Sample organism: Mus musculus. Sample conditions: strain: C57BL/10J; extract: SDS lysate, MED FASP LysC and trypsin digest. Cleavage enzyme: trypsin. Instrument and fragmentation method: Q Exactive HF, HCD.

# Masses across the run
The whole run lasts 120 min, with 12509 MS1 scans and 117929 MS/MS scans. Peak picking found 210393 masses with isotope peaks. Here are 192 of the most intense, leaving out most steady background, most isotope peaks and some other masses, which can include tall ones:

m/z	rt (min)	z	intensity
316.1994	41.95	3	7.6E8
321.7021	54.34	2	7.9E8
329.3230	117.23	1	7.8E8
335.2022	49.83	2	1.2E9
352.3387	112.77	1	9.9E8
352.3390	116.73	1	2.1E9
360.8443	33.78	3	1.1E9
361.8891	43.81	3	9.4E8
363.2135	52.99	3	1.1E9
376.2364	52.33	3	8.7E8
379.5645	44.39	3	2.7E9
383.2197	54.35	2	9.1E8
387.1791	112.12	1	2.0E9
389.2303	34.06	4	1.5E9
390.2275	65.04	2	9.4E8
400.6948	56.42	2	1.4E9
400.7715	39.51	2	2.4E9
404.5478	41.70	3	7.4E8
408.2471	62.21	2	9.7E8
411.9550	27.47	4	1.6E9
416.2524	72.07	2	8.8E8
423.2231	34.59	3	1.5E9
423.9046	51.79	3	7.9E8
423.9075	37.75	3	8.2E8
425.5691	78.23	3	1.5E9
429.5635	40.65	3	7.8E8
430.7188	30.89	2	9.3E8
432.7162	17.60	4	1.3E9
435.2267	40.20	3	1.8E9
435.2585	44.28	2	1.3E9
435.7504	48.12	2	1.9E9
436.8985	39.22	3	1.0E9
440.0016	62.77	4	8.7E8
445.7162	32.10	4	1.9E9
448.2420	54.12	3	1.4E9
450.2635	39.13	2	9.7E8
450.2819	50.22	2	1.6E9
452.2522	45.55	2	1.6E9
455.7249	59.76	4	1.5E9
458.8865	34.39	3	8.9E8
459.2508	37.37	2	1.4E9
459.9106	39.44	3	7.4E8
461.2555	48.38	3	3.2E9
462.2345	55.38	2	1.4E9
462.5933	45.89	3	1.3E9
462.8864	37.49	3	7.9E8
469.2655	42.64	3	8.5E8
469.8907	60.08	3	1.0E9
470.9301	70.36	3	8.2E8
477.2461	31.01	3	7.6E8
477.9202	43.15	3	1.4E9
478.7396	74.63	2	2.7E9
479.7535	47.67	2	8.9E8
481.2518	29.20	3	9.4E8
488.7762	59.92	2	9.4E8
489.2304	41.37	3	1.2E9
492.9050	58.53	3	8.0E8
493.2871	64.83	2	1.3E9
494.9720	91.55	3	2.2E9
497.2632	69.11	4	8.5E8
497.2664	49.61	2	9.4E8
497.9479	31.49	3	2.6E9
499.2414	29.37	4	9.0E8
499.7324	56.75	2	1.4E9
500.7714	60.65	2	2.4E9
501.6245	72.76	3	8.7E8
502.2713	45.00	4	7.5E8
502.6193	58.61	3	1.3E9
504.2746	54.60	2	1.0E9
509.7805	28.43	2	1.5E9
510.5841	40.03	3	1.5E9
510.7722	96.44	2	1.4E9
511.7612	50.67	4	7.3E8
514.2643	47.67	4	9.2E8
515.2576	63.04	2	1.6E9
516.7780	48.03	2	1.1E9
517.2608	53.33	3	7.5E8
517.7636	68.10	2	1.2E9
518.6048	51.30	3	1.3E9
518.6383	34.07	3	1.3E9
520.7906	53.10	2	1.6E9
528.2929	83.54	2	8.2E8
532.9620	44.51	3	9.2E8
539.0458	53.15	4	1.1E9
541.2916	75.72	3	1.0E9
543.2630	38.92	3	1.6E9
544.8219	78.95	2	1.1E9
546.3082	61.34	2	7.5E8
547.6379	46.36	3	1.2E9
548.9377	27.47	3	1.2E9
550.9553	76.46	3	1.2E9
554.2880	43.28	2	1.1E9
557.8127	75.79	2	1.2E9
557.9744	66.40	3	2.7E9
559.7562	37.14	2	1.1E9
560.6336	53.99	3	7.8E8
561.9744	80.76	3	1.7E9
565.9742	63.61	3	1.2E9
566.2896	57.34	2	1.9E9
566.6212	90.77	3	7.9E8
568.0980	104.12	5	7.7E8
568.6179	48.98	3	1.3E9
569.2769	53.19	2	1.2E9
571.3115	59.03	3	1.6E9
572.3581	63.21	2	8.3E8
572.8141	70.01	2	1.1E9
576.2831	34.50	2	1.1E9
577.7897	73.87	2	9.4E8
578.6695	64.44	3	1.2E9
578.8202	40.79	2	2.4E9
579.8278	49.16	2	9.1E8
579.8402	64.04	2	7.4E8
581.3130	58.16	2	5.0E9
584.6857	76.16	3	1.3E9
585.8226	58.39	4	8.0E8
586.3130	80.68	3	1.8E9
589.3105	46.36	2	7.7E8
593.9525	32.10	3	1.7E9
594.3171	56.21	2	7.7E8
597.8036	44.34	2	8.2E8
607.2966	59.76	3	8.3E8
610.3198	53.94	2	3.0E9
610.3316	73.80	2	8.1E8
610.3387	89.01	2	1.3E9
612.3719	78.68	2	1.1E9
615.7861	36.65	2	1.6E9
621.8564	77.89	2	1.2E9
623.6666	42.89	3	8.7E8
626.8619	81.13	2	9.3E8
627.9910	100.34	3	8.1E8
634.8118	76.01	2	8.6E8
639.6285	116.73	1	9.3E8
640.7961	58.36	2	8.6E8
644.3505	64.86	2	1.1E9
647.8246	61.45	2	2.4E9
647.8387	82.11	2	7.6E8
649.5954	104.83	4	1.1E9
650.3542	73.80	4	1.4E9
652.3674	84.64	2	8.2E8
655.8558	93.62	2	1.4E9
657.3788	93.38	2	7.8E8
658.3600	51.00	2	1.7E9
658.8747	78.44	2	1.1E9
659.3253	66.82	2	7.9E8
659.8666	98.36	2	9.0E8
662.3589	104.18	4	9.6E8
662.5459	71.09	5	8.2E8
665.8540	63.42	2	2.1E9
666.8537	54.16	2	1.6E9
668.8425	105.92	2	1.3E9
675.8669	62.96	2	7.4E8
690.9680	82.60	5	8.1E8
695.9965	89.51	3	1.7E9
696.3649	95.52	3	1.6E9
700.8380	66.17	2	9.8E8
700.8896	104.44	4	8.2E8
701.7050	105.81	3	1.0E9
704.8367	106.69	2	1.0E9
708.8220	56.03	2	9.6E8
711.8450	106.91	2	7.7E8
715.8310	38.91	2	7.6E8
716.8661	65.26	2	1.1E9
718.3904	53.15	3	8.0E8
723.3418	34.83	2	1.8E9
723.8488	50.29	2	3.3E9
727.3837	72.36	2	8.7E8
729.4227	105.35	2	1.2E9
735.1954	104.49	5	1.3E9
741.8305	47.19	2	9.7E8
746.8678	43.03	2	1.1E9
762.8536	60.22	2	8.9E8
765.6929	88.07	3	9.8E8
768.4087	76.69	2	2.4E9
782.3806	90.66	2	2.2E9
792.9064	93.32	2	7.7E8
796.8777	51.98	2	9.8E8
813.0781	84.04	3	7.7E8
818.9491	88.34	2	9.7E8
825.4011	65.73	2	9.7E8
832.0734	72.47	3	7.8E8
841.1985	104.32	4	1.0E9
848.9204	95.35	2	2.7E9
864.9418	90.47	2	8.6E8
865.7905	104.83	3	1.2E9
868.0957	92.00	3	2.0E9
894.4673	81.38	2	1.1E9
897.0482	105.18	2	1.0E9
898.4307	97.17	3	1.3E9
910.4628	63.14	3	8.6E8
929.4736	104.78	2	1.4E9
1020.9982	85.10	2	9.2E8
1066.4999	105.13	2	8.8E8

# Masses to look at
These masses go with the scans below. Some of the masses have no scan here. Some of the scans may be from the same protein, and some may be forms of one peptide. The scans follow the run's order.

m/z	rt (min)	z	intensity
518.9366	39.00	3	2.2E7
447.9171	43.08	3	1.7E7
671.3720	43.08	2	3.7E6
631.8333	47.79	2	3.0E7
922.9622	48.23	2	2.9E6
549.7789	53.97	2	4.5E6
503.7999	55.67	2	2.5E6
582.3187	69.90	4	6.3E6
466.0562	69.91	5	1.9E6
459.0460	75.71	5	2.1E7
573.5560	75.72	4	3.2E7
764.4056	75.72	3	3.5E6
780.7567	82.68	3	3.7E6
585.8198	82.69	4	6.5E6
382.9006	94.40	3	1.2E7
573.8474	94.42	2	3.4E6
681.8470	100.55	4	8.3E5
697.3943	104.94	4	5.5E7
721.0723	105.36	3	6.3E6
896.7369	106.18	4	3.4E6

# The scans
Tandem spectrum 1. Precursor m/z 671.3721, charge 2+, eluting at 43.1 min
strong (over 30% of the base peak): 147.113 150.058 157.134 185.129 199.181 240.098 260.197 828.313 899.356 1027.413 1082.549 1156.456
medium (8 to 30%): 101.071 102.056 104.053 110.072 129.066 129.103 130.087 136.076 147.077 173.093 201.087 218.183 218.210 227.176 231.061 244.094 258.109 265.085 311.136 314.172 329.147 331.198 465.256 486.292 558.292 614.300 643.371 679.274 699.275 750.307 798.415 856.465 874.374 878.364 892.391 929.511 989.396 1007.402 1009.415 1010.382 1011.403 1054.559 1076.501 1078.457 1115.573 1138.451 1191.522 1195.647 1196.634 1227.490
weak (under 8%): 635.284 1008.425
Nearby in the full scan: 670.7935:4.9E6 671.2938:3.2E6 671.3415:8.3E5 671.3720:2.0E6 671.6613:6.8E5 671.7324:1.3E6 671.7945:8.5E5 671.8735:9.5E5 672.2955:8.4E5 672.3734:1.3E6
Candidate: LLADERSAPEIK [high]
Peak labels:
b10: 1082.549
y1: 147.113
y2: 260.197
a2: 199.181
y1-H2O: 129.103
y1-NH3: 130.087
Imm-E: 102.056
y6-NH3^2+: 314.172
y10: 1115.573
b2: 227.176
y8^2+: 465.256
y4: 486.292
y8: 929.511
y10^2+: 558.292
a10: 1054.559

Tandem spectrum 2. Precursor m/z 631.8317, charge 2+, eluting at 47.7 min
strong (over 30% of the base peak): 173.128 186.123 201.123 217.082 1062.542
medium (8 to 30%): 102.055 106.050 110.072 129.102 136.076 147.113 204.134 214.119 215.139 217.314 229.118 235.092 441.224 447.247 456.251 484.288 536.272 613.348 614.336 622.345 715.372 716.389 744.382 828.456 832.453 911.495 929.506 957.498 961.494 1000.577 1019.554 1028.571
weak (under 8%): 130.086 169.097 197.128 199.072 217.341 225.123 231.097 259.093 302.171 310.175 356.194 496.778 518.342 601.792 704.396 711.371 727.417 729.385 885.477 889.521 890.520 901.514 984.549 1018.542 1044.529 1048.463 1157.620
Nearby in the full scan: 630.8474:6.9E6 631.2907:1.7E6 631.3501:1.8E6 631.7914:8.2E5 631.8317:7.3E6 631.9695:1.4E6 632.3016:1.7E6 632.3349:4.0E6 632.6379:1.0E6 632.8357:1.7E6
Candidate: SLTEQRLTVES [very high]
Peak labels:
a2: 173.128
y2-H2O: 217.082
b2: 201.123
y9: 1062.542
b8: 929.506
b9: 1028.571
Imm-E: 102.055
a9: 1000.577
internal LT: 215.139
internal VE: 229.118
b7: 828.456
y1: 106.050
b8-H2O^2+: 456.251
y8: 961.494
y7: 832.453
y2: 235.092
b8-H2O: 911.495
b6: 715.372
internal LT-H2O: 197.128
b3: 302.171
y9-H2O: 1044.529
internal TE: 231.097
a8: 901.514
b10: 1157.620
y6: 704.396

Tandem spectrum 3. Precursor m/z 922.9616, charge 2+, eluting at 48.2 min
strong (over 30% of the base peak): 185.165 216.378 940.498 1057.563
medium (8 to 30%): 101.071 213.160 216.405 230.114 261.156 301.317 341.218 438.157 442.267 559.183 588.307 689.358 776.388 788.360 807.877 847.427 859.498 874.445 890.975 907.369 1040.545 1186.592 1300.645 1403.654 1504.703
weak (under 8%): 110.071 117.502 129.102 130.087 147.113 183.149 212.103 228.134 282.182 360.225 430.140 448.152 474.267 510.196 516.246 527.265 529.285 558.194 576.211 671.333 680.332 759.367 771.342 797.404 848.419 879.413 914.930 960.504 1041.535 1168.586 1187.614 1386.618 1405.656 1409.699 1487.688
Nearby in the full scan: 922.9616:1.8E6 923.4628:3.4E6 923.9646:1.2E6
Candidate: IVQTCNEPLASTNNVNK [very high]
Peak labels:
y10: 1057.563
a2: 185.165
y7: 776.388
Imm-Q: 101.071
y8: 847.427
b3: 341.218
b2: 213.160
y2: 261.156
y14: 1504.703
y13: 1403.654
b7: 788.360
y12: 1300.645
internal QT: 230.114
y15-H2O^2+: 807.877
y6: 689.358
y10-NH3: 1040.545
b4: 442.267
y5: 588.307
internal VQ: 228.134
y4: 474.267
b5-H2O: 527.265
y3: 360.225
internal TCNE: 448.152
internal QT-H2O: 212.103
y9: 960.504
y1-H2O: 129.102
b7-NH3: 771.342
y10^2+: 529.285
y14-NH3: 1487.688
y1-NH3: 130.087
y1: 147.113
y13-NH3: 1386.618
y7-NH3: 759.367
internal PLA: 282.182
y11-H2O: 1168.586

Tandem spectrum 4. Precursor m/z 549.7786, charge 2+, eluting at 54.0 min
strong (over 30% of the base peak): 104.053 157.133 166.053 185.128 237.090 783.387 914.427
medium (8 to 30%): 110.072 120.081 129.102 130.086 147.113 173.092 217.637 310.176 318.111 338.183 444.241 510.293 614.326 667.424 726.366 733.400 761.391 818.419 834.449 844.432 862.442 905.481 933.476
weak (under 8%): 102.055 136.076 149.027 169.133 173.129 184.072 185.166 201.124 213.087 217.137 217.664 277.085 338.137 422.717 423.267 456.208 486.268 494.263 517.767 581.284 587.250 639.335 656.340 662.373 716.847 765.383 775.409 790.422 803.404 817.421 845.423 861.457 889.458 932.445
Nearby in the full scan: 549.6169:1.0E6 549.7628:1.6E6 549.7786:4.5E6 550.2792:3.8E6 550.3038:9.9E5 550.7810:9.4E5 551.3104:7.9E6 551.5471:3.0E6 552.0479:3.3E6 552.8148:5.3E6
Candidate: ALMGSESLYK [very high]
Peak labels:
a2: 157.133
y7: 783.387
y8: 914.427
b2: 185.128
Imm-M: 104.053
y1: 147.113
y2: 310.176
y1-H2O: 129.102
y1-NH3: 130.086
y6: 726.366
y4: 510.293
Imm-Y: 136.076
y7-H2O: 765.383
Imm-E: 102.055
internal SL: 201.124
y5: 639.335
internal SL-CO: 173.129

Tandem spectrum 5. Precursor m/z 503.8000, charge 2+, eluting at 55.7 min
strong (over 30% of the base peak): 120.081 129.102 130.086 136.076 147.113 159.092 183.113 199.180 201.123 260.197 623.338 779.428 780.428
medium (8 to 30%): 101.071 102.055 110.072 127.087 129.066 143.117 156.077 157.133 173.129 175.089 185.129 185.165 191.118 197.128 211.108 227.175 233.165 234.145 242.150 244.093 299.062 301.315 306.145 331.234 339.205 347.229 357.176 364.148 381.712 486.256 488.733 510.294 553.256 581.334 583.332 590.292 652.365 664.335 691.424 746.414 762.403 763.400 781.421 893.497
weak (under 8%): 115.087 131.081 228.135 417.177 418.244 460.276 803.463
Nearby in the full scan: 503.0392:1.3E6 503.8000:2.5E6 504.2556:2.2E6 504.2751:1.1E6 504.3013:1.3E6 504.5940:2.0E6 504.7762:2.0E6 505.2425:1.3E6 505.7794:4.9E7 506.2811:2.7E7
Candidate: LLQAAYLSK [very high]
Peak labels:
y1-H2O: 129.102
a2: 199.180
Imm-Y: 136.076
y1: 147.113
y7: 780.428
y1-NH3: 130.086
y7-NH3: 763.400
y6: 652.365
Imm-Q: 101.071
y7-H2O^2+: 381.712
y2: 234.145
b2: 227.175
y3: 347.229
y5: 581.334
y7-H2O: 762.403
y4: 510.294
internal AAY: 306.145
y8: 893.497
Probably mixed in: EVGVYEALK (2+, m/z 504.27): y2 260.197, y3 331.234, y4 460.276, y5 623.338, y7 779.428

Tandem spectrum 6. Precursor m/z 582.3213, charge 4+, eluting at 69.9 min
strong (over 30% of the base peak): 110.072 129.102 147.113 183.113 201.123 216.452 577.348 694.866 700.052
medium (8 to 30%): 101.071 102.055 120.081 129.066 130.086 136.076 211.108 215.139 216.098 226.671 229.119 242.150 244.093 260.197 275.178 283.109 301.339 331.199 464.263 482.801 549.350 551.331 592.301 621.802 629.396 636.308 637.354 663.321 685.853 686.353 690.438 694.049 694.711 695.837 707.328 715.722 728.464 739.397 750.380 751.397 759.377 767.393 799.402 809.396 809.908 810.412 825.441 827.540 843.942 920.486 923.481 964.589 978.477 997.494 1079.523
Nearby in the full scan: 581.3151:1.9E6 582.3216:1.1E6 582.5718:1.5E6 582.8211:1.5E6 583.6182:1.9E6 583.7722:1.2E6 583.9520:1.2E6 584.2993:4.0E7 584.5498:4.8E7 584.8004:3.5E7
Candidate: EVPRIITEN[+0.9840]GDHHVVQLQLK [high]
Peak labels:
a2: 201.123
y18^3+: 700.052
y1: 147.113
Imm-H: 110.072
b5-H2O: 577.348
y1-H2O: 129.102
y12^2+: 694.866
b4-H2O: 464.263
Imm-Q: 101.071
y14^2+ iso1: 810.412
y14^2+: 809.908
y6: 728.464
y2: 260.197
a1: 102.055
b2: 229.119
b6-H2O: 690.438
y9^2+: 551.331
y7: 827.540
y12-NH3^2+: 686.353
y1-NH3: 130.086
y8^2+: 482.801
y12-H2O^2+: 685.853
y11^2+: 637.354
b2-H2O: 211.108
y13^2+: 759.377
internal QL: 242.150
y8: 964.589
internal IT: 215.139
y5: 629.396

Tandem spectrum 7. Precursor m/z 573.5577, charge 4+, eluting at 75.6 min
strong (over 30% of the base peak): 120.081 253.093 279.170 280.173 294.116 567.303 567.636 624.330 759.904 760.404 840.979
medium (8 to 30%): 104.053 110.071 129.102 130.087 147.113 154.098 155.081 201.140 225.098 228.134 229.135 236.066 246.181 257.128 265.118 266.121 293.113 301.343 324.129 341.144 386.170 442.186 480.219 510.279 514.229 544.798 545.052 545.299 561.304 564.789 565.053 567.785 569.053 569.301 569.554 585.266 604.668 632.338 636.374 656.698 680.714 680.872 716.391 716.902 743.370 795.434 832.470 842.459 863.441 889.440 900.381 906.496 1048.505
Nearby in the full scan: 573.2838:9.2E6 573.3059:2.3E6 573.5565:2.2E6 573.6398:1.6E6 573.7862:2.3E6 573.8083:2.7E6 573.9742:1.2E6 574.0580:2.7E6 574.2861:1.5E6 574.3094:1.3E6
Candidate: DHAGVMGESNRLLSALIRHSK [high]
Peak labels:
b2: 253.093
y15^2+: 840.979
y1: 147.113
y1-H2O: 129.102
y16^2+: 906.496
a2: 225.098
p-NH3^4+: 569.301
p-NH3^4+ iso1: 569.554
b3: 324.129
p-H2O^4+: 569.053
y16^3+: 604.668
y4-NH3: 510.279
y1-NH3: 130.087
Imm-H: 110.071
Imm-M: 104.053
b5: 480.219
internal AGV: 228.134
y20^4+ iso1: 545.052
y18^3+: 656.698
y20^4+ iso2: 545.299
y15-NH3^2+: 832.470
y20^4+: 544.798

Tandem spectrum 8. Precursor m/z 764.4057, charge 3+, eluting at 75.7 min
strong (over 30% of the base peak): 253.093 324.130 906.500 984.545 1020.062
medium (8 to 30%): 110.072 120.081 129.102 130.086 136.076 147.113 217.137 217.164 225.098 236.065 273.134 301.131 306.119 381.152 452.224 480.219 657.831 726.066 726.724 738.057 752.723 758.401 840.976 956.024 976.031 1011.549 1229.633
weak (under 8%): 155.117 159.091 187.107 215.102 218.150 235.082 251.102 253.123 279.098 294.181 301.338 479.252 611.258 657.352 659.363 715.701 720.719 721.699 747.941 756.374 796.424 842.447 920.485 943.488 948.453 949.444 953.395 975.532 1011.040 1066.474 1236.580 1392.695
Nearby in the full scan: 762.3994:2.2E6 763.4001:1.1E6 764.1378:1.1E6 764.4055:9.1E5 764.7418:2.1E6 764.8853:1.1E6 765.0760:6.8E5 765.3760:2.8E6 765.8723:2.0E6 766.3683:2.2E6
Same neutral mass as scan 7, at another charge and at about the same time. The peaks in common include that scan's b2, b3, b5, y1, y15^2+ and y16^2+.
Candidate: DHAGVMGESNRLLSALIRHSK [high]
Peak labels:
b2: 253.093
y19^2+: 1020.062
y18^2+: 984.545
y16^2+: 906.500
b3: 324.130
y15^2+: 840.976
y17^2+: 956.024
Imm-H: 110.072
p-H2O^3+: 758.401
b5: 480.219
y1: 147.113
y20^3+: 726.066
y1-H2O: 129.102
a2: 225.098
b4: 381.152
y18-NH3^2+: 976.031
y1-NH3: 130.086
y19-NH3^2+: 1011.549
b3-H2O: 306.119
a5: 452.224
b2-H2O: 235.082
y13^2+: 747.941
y18-H2O^2+: 975.532
b6: 611.258

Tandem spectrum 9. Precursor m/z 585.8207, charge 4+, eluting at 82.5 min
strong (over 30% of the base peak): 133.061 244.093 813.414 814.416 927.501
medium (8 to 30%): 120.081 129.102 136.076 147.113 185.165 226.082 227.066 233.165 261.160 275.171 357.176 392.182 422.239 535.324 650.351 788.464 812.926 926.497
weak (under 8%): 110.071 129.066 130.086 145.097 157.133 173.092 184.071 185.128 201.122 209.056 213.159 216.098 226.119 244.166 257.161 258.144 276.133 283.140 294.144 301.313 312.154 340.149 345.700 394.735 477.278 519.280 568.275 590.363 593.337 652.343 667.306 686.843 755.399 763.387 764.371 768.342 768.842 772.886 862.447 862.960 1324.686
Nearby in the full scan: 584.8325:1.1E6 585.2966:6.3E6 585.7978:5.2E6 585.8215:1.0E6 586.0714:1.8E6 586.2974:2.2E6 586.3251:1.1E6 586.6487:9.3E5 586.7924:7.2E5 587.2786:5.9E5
Candidate: LFIATAVDGKPEYFPTISSRK [high]
Peak labels:
Imm-F: 120.081
a2: 233.165
Imm-Y: 136.076
b2: 261.160
y1: 147.113
y1-H2O: 129.102
y7: 788.464
y14^2+: 812.926
y7^2+: 394.735
y1-NH3: 130.086
y11: 1324.686
y4: 477.278
y15^2+: 862.447
y5: 590.363
Probably mixed in: DQIYDIFQK (2+, m/z 585.29): b2 244.093, y2 275.171, b3 357.176, y3 422.239, y4 535.324, y5 650.351, y6 813.414, y7 926.497

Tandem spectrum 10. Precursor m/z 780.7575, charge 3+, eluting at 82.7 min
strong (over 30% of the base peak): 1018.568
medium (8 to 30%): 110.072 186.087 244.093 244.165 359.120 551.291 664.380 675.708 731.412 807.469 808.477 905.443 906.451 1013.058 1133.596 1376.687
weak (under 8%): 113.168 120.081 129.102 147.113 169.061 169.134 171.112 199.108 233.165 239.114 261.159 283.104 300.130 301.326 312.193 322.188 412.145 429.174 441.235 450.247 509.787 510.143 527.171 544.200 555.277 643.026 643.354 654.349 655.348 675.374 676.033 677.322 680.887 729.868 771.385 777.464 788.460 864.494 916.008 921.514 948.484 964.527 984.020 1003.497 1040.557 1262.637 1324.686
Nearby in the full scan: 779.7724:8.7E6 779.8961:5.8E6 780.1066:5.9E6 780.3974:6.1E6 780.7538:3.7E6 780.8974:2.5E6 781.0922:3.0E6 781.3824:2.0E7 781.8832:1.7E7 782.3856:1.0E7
Same neutral mass as scan 9, in a different charge state and at about the same time. The peaks in common include that scan's b2, y1, y7 and y11.
Candidate: LFIATAVDGKPEYFPTISSRK [high]
Peak labels:
b2: 261.159
a2: 233.165
y11: 1324.686
y7: 788.460
Imm-F: 120.081
y19^2+: 1040.557
y1: 147.113
y18^2+: 984.020
y1-H2O: 129.102
Probably mixed in: GQNEDPGSLLTQFR (2+, m/z 781.38): b2 186.087, b3 300.130, y2 322.188, b4 429.174, y3 450.247, b5 544.200, y4 551.291, y5 664.380, y6 777.464, y7 864.494, y8 921.514, y9 1018.568, y10 1133.596, y11 1262.637, y12 1376.687

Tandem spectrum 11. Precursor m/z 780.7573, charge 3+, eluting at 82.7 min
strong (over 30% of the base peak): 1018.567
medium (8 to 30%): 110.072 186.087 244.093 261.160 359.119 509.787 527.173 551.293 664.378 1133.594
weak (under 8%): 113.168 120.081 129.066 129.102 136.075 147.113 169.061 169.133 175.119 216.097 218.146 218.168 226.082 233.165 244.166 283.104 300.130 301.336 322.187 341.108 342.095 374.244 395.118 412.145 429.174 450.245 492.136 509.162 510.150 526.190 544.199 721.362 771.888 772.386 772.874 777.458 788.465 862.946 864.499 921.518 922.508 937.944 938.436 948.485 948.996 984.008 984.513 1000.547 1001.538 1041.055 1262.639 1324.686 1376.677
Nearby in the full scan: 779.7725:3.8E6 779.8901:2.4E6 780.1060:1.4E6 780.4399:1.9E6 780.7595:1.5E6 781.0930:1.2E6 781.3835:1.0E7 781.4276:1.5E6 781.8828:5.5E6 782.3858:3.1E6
Same precursor as scan 10 and at about the same time. Recurring here: scan 10's b2, y1, y7, y11 and y18^2+.
Candidate: LFIATAVDGKPEYFPTISSRK [high]
Peak labels:
b2: 261.160
a2: 233.165
y11: 1324.686
y1-H2O: 129.102
Imm-F: 120.081
y7: 788.465
y18^2+ iso1: 984.513
y17^2+: 948.485
Imm-Y: 136.075
y1: 147.113
b3: 374.244
y18^2+: 984.008
Probably mixed in: GQNEDPGSLLTQFR (2+, m/z 781.38): y1 175.119, b2 186.087, b3 300.130, y2 322.187, b4 429.174, y3 450.245, b5 544.199, y4 551.293, y5 664.378, y6 777.458, y7 864.499, y8 921.518, y9 1018.567, y10 1133.594, y11 1262.639, y12 1376.677

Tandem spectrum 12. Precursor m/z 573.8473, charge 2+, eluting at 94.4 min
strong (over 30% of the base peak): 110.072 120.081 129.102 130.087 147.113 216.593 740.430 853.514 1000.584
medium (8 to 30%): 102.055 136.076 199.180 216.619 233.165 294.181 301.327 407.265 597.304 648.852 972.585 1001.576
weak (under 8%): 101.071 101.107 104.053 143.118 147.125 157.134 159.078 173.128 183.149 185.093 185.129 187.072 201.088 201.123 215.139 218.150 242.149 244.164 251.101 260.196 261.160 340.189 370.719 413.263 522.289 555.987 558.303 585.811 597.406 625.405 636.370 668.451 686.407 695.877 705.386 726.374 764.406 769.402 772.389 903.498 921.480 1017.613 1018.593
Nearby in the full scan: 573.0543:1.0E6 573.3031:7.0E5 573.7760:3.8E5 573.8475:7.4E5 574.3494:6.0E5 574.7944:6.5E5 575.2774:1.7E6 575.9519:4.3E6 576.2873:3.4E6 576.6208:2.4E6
Candidate: LLRLEDLFK [very high]
Peak labels:
Imm-F: 120.081
b6: 740.430
y1: 147.113
b7: 853.514
y1-H2O: 129.102
y1-NH3: 130.087
b8: 1000.584
y2: 294.181
a8: 972.585
y3: 407.265
a2: 199.180
Imm-E: 102.055
internal LF-CO: 233.165
b6^2+: 370.719
internal LF: 261.160
y7-NH3: 903.498
b5: 625.405
y4: 522.289
a5: 597.406
Imm-K: 101.107

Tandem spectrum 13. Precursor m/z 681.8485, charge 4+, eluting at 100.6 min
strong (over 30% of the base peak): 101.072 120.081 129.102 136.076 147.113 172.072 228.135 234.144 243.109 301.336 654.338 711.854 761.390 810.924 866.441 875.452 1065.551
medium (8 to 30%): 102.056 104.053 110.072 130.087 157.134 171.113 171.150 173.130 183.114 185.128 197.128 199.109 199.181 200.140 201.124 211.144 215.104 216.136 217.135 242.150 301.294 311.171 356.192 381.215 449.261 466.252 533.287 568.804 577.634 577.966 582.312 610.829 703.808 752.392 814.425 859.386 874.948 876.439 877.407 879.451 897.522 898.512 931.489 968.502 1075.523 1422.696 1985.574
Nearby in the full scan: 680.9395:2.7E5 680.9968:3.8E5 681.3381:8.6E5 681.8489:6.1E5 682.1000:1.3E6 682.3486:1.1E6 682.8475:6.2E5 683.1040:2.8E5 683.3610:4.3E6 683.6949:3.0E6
Candidate: GNALQYETVQVVDSGPVLRDMAFSK [very high]
Peak labels:
y13^2+: 711.854
y14^2+: 761.390
y15^2+: 810.924
y12^2+: 654.338
y1: 147.113
Imm-F: 120.081
b3: 243.109
internal VQ: 228.135
Imm-Y: 136.076
b2: 172.072
y2: 234.144
y1-H2O: 129.102
y16^2+ iso1: 875.452
y16-NH3^2+: 866.441
Imm-Q: 101.072
y1-NH3: 130.087
y16^2+: 874.948
internal VQ-CO: 200.140
y11^2+: 610.829
Imm-E: 102.056
internal TV: 201.124
b4: 356.192
b8: 877.407
Imm-M: 104.053
b8-H2O: 859.386
y10^2+: 582.312
internal AL: 185.128
internal TV-CO: 173.130
internal LQ: 242.150
y13: 1422.696
internal PV: 197.128
internal AL-CO: 157.134
internal TV-H2O: 183.114
y14-H2O^2+: 752.392
y2-H2O: 216.136
internal VD: 215.104
y3: 381.215

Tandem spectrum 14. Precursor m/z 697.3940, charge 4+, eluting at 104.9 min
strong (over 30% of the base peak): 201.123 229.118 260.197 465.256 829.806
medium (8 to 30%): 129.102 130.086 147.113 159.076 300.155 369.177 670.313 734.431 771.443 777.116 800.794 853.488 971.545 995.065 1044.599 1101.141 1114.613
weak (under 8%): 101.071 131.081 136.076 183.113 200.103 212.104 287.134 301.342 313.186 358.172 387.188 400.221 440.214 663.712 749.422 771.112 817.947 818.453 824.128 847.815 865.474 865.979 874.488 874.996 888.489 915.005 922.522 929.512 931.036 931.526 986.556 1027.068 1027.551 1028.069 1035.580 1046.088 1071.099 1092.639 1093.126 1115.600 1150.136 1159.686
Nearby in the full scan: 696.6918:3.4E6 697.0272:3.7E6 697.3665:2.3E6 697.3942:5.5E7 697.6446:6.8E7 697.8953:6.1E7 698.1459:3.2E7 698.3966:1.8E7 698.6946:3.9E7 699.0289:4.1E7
Against scan 1, the neutral mass is about 1444.82 Da heavier. Shared peaks include scan 1's y1, y2, y8 and y8^2+.
Candidate: DLASAQLVQILHRLLADERSAPEIK [very high]
Peak labels:
a2: 201.123
b2: 229.118
y8^2+: 465.256
y2: 260.197
y22^3+: 829.806
y23^3+: 853.488
y18^2+: 1044.599
y20^3+: 777.116
y1: 147.113
y19^3+: 734.431
b3: 300.155
y21^3+: 800.794
y17^2+: 995.065
b14-NH3^2+: 771.443
y19^2+: 1101.141
y1-H2O: 129.102
internal AS: 159.076
b4-H2O: 369.177
y1-NH3: 130.086
y16^2+: 931.036
internal AQ: 200.103
Imm-Q: 101.071
y8: 929.512
internal SAQ: 287.134
y15^2+ iso1: 874.996
y17^3+: 663.712
y14^2+ iso1: 818.453
y15^2+: 874.488
internal AS-CO: 131.081
b4: 387.188
y15-NH3^2+: 865.979
internal SAQL: 400.221
y13^2+: 749.422
b5-H2O: 440.214
internal ASAQ: 358.172
y14^2+: 817.947
internal AQL: 313.186
y17-NH3^2+: 986.556
y16-NH3^2+: 922.522

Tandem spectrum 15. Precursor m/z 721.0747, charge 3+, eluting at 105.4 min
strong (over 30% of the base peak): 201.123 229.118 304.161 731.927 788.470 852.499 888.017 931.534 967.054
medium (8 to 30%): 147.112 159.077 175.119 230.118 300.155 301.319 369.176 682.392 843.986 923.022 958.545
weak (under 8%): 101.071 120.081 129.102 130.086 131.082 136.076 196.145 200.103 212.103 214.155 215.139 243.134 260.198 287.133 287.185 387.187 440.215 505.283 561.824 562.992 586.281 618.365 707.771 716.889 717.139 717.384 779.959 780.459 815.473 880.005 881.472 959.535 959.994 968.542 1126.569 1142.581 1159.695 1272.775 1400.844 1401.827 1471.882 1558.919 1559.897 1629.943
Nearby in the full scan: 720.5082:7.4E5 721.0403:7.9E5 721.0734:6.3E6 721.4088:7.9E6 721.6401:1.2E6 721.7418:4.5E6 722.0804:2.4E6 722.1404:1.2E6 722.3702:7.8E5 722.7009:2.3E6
Against scan 14, this peptide measures about 625.34 Da lighter. The peaks in common include scan 14's b2, b3 and b4. Moved by the same mass, divided by the ion's charge: scan 14's y8 to 304.161 (y2 here), y14^2+ to 505.283 (y8^2+ here), y15^2+ to 561.824 (y9^2+ here), y16^2+ to 618.365 (y10^2+ here), y17^2+ to 682.392 (y11^2+ here).
Candidate: DLASAQLVQILHRLLADER [very high]
Peak labels:
a2: 201.123
y2: 304.161
b2: 229.118
y16^2+: 931.534
y17^2+: 967.054
y14^2+: 852.499
y15^2+: 888.017
y13^2+: 788.470
y12^2+: 731.927
b3: 300.155
y11^2+: 682.392
y1: 175.119
b4-H2O: 369.176
y14-NH3^2+: 843.986
y17-NH3^2+: 958.545
y16-NH3^2+: 923.022
internal AS: 159.077
b14: 1558.919
b5-H2O: 440.215
y10^2+: 618.365
b4: 387.187
y2-NH3: 287.133
y9^2+: 561.824
Imm-Q: 101.071
y8^2+: 505.283
b14^2+ iso1: 780.459
internal AQ: 200.103
b14^2+: 779.959
b6: 586.281
internal AS-CO: 131.082

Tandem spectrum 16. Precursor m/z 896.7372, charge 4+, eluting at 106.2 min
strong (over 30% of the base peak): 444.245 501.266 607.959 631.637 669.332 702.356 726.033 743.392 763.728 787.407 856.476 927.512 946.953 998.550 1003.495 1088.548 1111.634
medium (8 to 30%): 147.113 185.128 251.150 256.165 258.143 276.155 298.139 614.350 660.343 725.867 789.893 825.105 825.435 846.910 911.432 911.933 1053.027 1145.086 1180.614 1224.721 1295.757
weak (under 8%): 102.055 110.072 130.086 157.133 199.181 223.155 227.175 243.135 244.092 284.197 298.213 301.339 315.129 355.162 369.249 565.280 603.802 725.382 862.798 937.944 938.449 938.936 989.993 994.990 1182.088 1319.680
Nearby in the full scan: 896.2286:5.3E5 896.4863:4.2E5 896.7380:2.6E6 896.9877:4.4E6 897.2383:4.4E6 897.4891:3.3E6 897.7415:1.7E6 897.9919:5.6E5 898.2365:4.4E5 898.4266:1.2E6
Candidate: HLVTMATSEHVIMQNEALVALALIAALELGPAEK [very high]
Peak labels:
y4: 444.245
b17^2+: 946.953
b20^3+: 726.033
y5: 501.266
b19^3+: 702.356
b18^2+: 1003.495
b18^3+: 669.332
y10: 998.550
y9: 927.512
b22^3+: 787.407
b17^3+: 631.637
b20^2+: 1088.548
b16^3+: 607.959
b21^3+: 763.728
y7: 743.392
y8: 856.476
y11: 1111.634
y6: 614.350
b16^2+ iso1: 911.933
b19^2+: 1053.027
b23^3+ iso1: 825.435
b16^2+: 911.432
y12: 1224.721
b14^2+: 789.893
b12^2+: 660.343
b2: 251.150
b22^2+: 1180.614
internal AL: 185.128
y2: 276.155
y13: 1295.757
b23^3+: 825.105
y1: 147.113
internal PAE: 298.139
internal ALA: 256.165
y2-H2O: 258.143
b13^2+: 725.867
b15^2+: 846.910
b21^2+: 1145.086
internal ALV: 284.197
b24^3+: 862.798
b11^2+: 603.802
b17-H2O^2+ iso1: 938.449
internal LAL: 298.213
internal ALAL: 369.249
internal GPAE: 355.162
internal AL-CO: 157.133
internal NE: 244.092
Imm-H: 110.072
b18-NH3^2+: 994.990
b12: 1319.680
y1-NH3: 130.086
internal NEA: 315.129
y7-H2O: 725.382
b17-H2O^2+: 937.944
internal LI-CO: 199.181
internal LE: 243.135
Imm-E: 102.055
a2: 223.155
internal LI: 227.175

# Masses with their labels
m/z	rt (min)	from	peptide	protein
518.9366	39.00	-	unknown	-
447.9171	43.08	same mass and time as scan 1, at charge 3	LLADERSAPEIK	Rap1gds1
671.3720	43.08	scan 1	LLADERSAPEIK	Rap1gds1
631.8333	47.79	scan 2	SLTEQRLTVES	Rap1gds1
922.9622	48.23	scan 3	IVQTCNEPLASTNNVNK	Plxna4
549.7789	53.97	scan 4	ALMGSESLYK	Rap1gds1
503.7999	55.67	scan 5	LLQAAYLSK	Plxna4
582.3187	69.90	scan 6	EVPRIITEN[+0.9840]GDHHVVQLQLK	Plxna4
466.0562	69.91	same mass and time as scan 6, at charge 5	EVPRIITEN[+0.9840]GDHHVVQLQLK	Plxna4
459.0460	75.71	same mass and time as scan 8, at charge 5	DHAGVMGESNRLLSALIRHSK	Rap1gds1
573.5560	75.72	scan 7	DHAGVMGESNRLLSALIRHSK	Rap1gds1
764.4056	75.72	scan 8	DHAGVMGESNRLLSALIRHSK	Rap1gds1
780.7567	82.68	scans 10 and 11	LFIATAVDGKPEYFPTISSRK	Plxna4
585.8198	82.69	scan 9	LFIATAVDGKPEYFPTISSRK	Plxna4
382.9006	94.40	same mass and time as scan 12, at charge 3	LLRLEDLFK	Plxna4
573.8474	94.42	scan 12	LLRLEDLFK	Plxna4
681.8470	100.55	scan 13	GNALQYETVQVVDSGPVLRDMAFSK	Plxna4
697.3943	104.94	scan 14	DLASAQLVQILHRLLADERSAPEIK	Rap1gds1
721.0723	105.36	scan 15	DLASAQLVQILHRLLADER	Rap1gds1
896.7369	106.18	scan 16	HLVTMATSEHVIMQNEALVALALIAALELGPAEK	Rap1gds1

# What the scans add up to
- Scans 1, 2, 4, 7, 8, 14, 15 and 16: 7 peptides of Rap1 GTPase-GDP dissociation stimulator 1 (Rap1gds1, E9Q912). These scans cover residues 458-478, 494-552, 561-570 and 597-607 of its 607 residues.
- Scans 3, 5, 6, 9, 10, 11, 12 and 13: 6 peptides of Plexin-A4 (Plxna4, Q80UG2). These scans cover residues 99-115, 139-147, 182-202, 308-316, 464-488 and 618-637 of its 1893 residues.